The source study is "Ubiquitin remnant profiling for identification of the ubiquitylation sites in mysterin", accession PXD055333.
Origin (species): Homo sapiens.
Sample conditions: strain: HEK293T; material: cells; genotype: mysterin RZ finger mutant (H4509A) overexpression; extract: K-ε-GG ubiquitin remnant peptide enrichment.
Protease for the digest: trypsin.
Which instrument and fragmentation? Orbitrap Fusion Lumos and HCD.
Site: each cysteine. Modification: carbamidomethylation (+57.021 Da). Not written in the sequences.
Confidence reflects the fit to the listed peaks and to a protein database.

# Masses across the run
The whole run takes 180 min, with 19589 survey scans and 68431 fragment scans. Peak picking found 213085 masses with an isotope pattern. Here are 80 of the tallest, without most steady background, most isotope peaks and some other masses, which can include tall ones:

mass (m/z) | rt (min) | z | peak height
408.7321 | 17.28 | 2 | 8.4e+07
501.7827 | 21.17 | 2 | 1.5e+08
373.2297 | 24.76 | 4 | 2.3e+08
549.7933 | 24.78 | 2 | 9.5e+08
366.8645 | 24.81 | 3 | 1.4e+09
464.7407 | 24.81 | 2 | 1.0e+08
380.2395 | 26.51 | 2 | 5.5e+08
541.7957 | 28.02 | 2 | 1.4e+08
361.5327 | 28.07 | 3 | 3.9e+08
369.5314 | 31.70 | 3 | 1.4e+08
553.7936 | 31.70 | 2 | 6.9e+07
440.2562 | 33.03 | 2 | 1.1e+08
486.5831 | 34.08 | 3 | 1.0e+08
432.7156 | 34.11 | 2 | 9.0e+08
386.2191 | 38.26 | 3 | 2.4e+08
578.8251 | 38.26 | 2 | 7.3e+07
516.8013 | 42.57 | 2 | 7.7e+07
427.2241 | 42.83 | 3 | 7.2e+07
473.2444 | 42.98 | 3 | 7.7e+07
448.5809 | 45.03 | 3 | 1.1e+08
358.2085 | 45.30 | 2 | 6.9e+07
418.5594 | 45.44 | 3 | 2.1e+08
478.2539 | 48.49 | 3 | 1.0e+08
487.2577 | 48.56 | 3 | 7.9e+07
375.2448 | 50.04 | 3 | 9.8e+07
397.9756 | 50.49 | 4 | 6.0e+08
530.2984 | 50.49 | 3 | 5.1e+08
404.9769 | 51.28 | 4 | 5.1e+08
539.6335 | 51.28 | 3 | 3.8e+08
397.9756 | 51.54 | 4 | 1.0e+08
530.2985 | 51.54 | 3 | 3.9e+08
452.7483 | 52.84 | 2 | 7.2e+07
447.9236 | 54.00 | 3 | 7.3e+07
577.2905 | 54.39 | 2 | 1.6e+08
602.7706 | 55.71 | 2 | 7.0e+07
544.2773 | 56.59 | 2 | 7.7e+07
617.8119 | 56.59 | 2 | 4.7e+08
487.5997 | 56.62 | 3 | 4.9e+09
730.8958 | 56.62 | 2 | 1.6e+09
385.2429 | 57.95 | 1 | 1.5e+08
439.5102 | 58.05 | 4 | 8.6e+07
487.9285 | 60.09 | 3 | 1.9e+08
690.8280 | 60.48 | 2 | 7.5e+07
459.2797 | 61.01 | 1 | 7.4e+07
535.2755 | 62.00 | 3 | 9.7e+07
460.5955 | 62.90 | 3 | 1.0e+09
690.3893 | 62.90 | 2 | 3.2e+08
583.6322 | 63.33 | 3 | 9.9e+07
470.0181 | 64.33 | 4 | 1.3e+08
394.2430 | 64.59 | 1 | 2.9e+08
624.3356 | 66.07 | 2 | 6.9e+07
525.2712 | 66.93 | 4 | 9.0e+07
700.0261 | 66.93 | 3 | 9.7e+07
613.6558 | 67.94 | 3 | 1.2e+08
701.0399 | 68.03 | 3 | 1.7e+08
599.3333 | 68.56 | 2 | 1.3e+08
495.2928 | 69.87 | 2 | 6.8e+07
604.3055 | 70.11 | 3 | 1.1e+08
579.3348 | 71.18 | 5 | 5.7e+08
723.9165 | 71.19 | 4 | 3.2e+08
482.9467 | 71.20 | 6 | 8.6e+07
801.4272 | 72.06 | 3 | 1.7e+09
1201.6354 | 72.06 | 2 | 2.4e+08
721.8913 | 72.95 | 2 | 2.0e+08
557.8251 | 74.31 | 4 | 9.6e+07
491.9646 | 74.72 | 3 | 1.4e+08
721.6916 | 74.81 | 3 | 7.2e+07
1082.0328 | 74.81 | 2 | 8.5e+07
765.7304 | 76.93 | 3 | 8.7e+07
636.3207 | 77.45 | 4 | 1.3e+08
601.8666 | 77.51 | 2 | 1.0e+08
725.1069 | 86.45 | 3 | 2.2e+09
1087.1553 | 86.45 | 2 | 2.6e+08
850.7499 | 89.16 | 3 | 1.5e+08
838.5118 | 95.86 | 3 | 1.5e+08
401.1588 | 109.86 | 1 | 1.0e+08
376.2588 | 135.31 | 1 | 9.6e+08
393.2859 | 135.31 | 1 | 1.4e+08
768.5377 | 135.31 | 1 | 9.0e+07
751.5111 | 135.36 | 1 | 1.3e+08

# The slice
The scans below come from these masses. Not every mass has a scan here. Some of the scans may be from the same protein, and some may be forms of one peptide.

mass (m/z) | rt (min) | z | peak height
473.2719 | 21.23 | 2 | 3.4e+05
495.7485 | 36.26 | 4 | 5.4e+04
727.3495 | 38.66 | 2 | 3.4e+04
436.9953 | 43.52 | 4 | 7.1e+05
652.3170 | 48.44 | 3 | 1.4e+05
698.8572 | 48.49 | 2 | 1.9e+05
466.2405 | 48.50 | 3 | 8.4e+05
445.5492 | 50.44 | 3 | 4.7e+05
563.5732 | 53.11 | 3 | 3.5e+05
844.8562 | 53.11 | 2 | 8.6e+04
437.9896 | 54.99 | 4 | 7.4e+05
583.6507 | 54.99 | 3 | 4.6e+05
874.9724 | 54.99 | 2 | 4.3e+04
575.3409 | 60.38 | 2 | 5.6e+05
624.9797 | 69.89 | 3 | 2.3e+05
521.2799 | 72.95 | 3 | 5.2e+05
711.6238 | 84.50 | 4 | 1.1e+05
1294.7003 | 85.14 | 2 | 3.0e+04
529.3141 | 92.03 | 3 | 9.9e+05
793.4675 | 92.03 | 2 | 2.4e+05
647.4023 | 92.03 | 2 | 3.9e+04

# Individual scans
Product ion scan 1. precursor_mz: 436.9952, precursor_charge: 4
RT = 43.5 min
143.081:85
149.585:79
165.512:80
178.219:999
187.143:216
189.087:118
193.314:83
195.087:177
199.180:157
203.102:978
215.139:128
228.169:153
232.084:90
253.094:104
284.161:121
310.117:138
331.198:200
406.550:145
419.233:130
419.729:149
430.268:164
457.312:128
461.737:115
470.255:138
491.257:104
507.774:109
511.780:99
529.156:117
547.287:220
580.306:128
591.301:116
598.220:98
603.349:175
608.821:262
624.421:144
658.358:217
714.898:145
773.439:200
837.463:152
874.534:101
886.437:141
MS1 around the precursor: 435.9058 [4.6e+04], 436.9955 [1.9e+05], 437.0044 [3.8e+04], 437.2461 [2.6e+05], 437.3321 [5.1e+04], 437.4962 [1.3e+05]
Call: no confident match

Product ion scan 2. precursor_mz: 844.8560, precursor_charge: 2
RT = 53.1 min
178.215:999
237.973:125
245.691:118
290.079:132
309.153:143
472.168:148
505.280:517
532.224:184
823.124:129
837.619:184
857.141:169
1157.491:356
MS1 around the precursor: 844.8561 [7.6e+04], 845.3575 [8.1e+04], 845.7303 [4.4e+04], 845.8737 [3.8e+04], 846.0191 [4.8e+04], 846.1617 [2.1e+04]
Call: CEK(+114.04)CDTEFPNFK (fairly confident)
Protein: Replication protein A 70 kDa DNA-binding subunit (RPA1, P27694)
Assigned peaks:
b2: 290.079
y4: 505.280
b3: 532.224
y9: 1157.491

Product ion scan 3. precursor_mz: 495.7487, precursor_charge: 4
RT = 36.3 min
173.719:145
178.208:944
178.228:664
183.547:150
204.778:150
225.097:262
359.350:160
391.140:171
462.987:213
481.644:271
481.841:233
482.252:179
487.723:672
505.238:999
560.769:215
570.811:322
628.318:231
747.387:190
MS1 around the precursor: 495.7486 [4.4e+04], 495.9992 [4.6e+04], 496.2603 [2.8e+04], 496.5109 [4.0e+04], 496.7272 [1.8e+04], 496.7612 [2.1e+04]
Call: SHQKPPQGMEIK(+114.04)SNER (fairly confident) / SHQK(+114.04)PPQGMEIKSNER (doubtful)
These differ only in where the modification sits.
Protein: Phosphoacetylglucosamine mutase (PGM3, O95394)
Assigned peaks (top candidate):
b2: 225.097
b9-NH3^2+: 487.723
y4: 505.238
b10^2+: 560.769
y5: 747.387

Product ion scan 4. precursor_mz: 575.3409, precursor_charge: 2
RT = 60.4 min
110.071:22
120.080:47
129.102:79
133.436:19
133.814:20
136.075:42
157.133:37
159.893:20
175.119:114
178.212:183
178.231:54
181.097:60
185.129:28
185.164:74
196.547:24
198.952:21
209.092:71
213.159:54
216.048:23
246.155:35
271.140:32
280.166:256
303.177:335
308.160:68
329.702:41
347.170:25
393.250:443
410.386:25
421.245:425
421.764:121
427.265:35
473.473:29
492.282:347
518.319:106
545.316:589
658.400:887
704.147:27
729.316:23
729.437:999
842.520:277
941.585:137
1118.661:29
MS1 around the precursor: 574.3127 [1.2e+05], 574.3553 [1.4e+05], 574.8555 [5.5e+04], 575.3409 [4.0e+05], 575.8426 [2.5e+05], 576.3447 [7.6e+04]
Call: (-17.03)-QPVLAIK(+114.04)GAR (confident)
Protein: Replication protein A 70 kDa DNA-binding subunit (RPA1, P27694)
Assigned peaks:
LA-CO internal: 157.133
y1: 175.119
a2: 181.097
LA internal: 185.129
VL-CO internal: 185.164
b2: 209.092
VL internal: 213.159
y2: 246.155
a3: 280.166
y3: 303.177
b3: 308.160
y5^2+: 329.702
a4: 393.250
b4: 421.245
y7^2+: 421.764
AIK(+114.04) internal: 427.265
b5: 492.282
y4: 545.316
y5: 658.400
y6: 729.437
y7: 842.520
y8: 941.585

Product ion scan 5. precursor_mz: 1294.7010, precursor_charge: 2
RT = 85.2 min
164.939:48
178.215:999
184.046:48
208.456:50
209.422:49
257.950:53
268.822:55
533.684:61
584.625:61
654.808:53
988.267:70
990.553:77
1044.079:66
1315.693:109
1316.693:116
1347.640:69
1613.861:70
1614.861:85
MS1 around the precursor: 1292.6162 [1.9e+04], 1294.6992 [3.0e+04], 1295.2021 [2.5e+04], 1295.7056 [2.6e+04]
Call: SLSVLSSSTIIANPDIPEAYK(+114.04)LR (tentative)
Protein: Replication protein A 70 kDa DNA-binding subunit (RPA1, P27694), if the peptide is right
Assigned peaks:
y7: 990.553
y10: 1315.693
y10 iso1: 1316.693
y13: 1613.861
y13 iso1: 1614.861

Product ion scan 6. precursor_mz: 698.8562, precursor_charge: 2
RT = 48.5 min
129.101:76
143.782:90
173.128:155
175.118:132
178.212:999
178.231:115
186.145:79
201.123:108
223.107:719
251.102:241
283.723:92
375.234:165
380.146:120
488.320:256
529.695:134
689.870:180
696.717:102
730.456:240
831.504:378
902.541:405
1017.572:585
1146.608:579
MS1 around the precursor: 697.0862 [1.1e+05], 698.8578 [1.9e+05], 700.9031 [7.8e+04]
Call: SYEDATK(+114.04)ITVR (confident)
Protein: Replication protein A 70 kDa DNA-binding subunit (RPA1, P27694)
Assigned peaks:
TV-CO internal: 173.128
y1: 175.118
TV internal: 201.123
a2: 223.107
b2: 251.102
y3: 375.234
b3: 380.146
y4: 488.320
y5: 730.456
y6: 831.504
y7: 902.541
y8: 1017.572
y9: 1146.608

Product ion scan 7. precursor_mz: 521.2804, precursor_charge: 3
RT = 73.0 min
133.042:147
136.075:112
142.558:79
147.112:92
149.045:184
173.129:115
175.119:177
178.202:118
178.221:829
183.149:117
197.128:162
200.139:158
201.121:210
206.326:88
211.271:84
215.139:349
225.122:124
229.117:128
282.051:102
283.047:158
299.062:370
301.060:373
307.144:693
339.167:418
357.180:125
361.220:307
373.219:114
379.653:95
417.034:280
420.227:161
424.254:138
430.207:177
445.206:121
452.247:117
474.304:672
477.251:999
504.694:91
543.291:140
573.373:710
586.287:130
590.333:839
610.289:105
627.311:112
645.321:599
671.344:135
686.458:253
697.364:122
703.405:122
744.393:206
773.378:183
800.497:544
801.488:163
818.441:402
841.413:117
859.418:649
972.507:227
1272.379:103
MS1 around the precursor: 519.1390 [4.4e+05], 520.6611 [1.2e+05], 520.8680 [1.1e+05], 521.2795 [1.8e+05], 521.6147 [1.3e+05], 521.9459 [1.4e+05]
Call: SK(+114.04)DSLVDIIGICK (confident)
Protein: Replication protein A 70 kDa DNA-binding subunit (RPA1, P27694)
Assigned peaks:
immonium C(cam): 133.042
y1: 147.112
y2: 307.144
y3: 420.227
b7^2+: 430.207
b3: 445.206
y4: 477.251
b9^2+: 543.291
y5: 590.333
b5-H2O: 627.311
b5: 645.321
y6: 703.405
b6: 744.393
y7: 818.441
b7-H2O: 841.413
b7: 859.418
b8: 972.507

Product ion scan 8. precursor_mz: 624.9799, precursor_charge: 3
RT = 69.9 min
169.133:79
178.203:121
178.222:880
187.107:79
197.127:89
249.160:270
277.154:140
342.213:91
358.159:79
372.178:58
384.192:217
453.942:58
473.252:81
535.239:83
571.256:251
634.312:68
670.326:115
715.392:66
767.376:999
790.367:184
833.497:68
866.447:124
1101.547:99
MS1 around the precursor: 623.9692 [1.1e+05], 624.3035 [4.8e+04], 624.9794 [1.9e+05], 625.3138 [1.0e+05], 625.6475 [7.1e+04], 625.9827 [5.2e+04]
Call: YLEEVMK(+114.04)VPVYCTK (confident)
Protein: Phosphoacetylglucosamine mutase (PGM3, O95394)
Assigned peaks:
VP-CO internal: 169.133
VP internal: 197.127
a2: 249.160
b2: 277.154
K(+114.04)V internal: 342.213
EEV internal: 358.159
LEE internal: 372.178
y6^2+: 384.192
VMK(+114.04) internal: 473.252
b4: 535.239
y4: 571.256
b5: 634.312
y5: 670.326
y6: 767.376
y7: 866.447

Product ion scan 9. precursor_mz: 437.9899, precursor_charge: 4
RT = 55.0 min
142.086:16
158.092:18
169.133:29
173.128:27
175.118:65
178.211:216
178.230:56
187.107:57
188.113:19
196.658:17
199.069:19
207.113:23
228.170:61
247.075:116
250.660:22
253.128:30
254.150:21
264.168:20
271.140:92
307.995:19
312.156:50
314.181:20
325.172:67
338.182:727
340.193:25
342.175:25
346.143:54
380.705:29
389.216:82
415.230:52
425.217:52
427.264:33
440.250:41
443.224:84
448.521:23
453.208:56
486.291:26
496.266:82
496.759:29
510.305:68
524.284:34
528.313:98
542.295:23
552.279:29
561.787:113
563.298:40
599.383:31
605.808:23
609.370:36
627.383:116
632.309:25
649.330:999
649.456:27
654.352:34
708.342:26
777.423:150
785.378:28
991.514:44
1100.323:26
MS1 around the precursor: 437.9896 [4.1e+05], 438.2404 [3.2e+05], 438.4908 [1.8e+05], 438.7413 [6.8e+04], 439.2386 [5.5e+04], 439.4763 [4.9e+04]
Call: IK(+114.04)ATVMDVKPVDYR (confident)
Protein: Replication protein A 70 kDa DNA-binding subunit (RPA1, P27694)
Assigned peaks:
y1-NH3: 158.092
y1: 175.118
VK internal: 228.170
MD internal: 247.075
PVD internal: 312.156
K(+114.04)A internal: 314.181
y5^2+: 325.172
y2: 338.182
VMD internal: 346.143
y6-NH3^2+: 380.705
y6^2+: 389.216
K(+114.04)AT internal: 415.230
b3: 427.264
DVKP internal: 440.250
y3: 453.208
y8^2+: 496.266
b4-H2O: 510.305
b4: 528.313
b9-NH3^2+: 542.295
y4: 552.279
y9^2+: 561.787
a5: 599.383
b5-H2O: 609.370
b5: 627.383
y5-NH3: 632.309
y5: 649.330
y6: 777.423
y8: 991.514

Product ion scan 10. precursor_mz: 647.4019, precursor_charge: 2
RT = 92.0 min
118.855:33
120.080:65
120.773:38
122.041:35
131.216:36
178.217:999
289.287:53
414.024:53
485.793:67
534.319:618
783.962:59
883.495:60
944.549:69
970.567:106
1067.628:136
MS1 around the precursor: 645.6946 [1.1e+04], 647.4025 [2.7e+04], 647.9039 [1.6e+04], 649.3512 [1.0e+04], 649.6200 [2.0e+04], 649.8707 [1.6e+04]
Call: LLPPLLQIVCK (tentative)
Protein: Importin-4 (IPO4, Q8TEX9), if the peptide is right
Assigned peaks:
y8^2+: 485.793
y9^2+: 534.319
y8: 970.567
y9: 1067.628

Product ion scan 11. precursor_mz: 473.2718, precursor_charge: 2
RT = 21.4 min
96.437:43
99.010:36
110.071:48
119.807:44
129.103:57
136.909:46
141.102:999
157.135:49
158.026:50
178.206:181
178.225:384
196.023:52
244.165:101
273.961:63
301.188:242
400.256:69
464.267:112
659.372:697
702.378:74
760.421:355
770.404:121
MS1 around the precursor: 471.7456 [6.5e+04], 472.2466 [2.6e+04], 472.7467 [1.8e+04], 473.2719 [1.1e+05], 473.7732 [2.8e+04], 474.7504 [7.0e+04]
Call: GKTLSSQPK (confident)
Protein: Actin filament-associated protein 1 (AFAP1, Q8N556)
Assigned peaks:
y1-H2O: 129.103
y2: 244.165
b4: 400.256
precursor-H2O^2+: 464.267
y6: 659.372
b7: 702.378
y7: 760.421

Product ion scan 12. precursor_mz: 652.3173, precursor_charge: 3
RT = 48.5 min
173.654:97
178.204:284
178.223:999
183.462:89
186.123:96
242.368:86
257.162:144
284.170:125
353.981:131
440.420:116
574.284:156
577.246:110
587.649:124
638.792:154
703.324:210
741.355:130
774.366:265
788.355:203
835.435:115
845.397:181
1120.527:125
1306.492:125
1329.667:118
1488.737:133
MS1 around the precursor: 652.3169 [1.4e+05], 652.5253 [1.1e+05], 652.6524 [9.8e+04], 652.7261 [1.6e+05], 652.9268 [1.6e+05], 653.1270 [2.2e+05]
Call: K(+114.04)AAHEALGQFCCALHK (tentative)
Protein: Importin-4 (IPO4, Q8TEX9), if the peptide is right
Assigned peaks:
y2: 284.170
y6: 788.355
b7: 835.435

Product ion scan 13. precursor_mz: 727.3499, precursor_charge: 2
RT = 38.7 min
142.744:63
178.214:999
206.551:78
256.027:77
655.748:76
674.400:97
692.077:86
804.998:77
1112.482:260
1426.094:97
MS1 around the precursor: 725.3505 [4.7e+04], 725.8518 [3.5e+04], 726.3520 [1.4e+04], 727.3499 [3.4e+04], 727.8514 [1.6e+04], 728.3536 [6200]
Call: VK(+114.04)VETYNDESR (tentative)
Protein: Replication protein A 70 kDa DNA-binding subunit (RPA1, P27694), if the peptide is right
Assigned peaks:
y9: 1112.482

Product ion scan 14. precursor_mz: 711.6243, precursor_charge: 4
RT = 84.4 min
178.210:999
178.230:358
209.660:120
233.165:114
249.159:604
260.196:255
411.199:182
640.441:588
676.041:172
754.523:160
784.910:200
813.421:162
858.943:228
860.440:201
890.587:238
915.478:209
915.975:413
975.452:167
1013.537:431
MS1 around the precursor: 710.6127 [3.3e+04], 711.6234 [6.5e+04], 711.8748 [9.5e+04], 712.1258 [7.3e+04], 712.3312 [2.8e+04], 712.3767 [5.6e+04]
Call: LYNQGK(+114.04)PVNFDDYGDIHIPAVILK (fairly confident)
Protein: Rho GTPase-activating protein 8 (ARHGAP8, P85298)
Assigned peaks:
a2: 249.159
y2: 260.196
y6: 640.441
y14^2+: 784.910
y8: 890.587
b7: 915.478
y18^2+: 1013.537

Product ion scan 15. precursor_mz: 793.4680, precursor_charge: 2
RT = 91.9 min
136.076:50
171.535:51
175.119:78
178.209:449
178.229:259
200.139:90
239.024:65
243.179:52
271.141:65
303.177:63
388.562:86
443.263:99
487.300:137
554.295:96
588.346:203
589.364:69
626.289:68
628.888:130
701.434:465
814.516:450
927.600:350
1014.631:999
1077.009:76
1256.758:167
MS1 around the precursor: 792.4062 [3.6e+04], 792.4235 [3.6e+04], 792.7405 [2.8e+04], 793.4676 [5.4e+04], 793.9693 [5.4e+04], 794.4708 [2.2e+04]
Call: ESLK(+114.04)SLILTALQR (confident)
Protein: Importin-4 (IPO4, Q8TEX9)
Assigned peaks:
y1: 175.119
y2: 303.177
SLK(+114.04) internal: 443.263
y4: 487.300
b4-H2O: 554.295
y5: 588.346
y10^2+: 628.888
y6: 701.434
y7: 814.516
y8: 927.600
y9: 1014.631
y10: 1256.758

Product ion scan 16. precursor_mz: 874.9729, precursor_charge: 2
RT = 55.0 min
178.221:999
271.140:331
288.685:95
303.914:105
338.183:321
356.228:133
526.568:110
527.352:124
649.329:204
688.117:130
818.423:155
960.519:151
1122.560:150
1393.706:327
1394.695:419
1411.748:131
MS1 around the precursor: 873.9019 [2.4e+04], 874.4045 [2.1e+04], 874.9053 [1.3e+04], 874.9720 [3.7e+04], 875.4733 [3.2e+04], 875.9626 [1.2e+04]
Call: IK(+114.04)ATVMDVKPVDYR (fairly confident)
Protein: Replication protein A 70 kDa DNA-binding subunit (RPA1, P27694)
Assigned peaks:
y2: 338.183
b2: 356.228
y5: 649.329
y13^2+: 818.423
y9: 1122.560
y12: 1393.706
b12: 1411.748

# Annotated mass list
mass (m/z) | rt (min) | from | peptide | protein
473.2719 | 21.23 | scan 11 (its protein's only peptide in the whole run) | GKTLSSQPK | AFAP1 (rests on one peptide)
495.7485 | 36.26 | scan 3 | SHQKPPQGMEIK(+114.04)SNER (site uncertain) | PGM3
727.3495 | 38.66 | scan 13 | VK(+114.04)VETYNDESR (uncertain) | RPA1, if the peptide is right
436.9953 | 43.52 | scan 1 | unassigned | -
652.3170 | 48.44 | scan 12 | K(+114.04)AAHEALGQFCCALHK (uncertain) | IPO4, if the peptide is right
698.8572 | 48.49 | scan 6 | SYEDATK(+114.04)ITVR | RPA1
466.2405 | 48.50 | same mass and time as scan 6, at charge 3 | SYEDATK(+114.04)ITVR | RPA1
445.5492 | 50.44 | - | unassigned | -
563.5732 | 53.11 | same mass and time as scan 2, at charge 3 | CEK(+114.04)CDTEFPNFK | RPA1
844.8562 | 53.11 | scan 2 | CEK(+114.04)CDTEFPNFK | RPA1
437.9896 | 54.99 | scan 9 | IK(+114.04)ATVMDVKPVDYR | RPA1
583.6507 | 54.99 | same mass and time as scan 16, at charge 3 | IK(+114.04)ATVMDVKPVDYR | RPA1
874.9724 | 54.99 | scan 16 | IK(+114.04)ATVMDVKPVDYR | RPA1
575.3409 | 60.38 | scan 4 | (-17.03)-QPVLAIK(+114.04)GAR | RPA1
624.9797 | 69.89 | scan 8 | YLEEVMK(+114.04)VPVYCTK | PGM3
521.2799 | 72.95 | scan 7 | SK(+114.04)DSLVDIIGICK | RPA1
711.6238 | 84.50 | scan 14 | LYNQGK(+114.04)PVNFDDYGDIHIPAVILK | ARHGAP8
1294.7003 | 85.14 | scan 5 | SLSVLSSSTIIANPDIPEAYK(+114.04)LR (uncertain) | RPA1, if the peptide is right
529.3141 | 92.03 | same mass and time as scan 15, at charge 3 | ESLK(+114.04)SLILTALQR | IPO4
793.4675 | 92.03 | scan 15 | ESLK(+114.04)SLILTALQR | IPO4
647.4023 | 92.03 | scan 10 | LLPPLLQIVCK (uncertain) | IPO4, if the peptide is right

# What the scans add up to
- Scans 2, 4, 6, 7, 9 and 16: 5 peptides of Replication protein A 70 kDa DNA-binding subunit (RPA1, P27694). These scans cover residues 312-335, 373-382, 500-511 and 587-600 of its 616 residues. Scans 5 and 13 may belong here too.
- Scans 3 and 8: 2 peptides of Phosphoacetylglucosamine mutase (PGM3, O95394). These scans cover residues 256-271 and 337-350 of its 542 residues.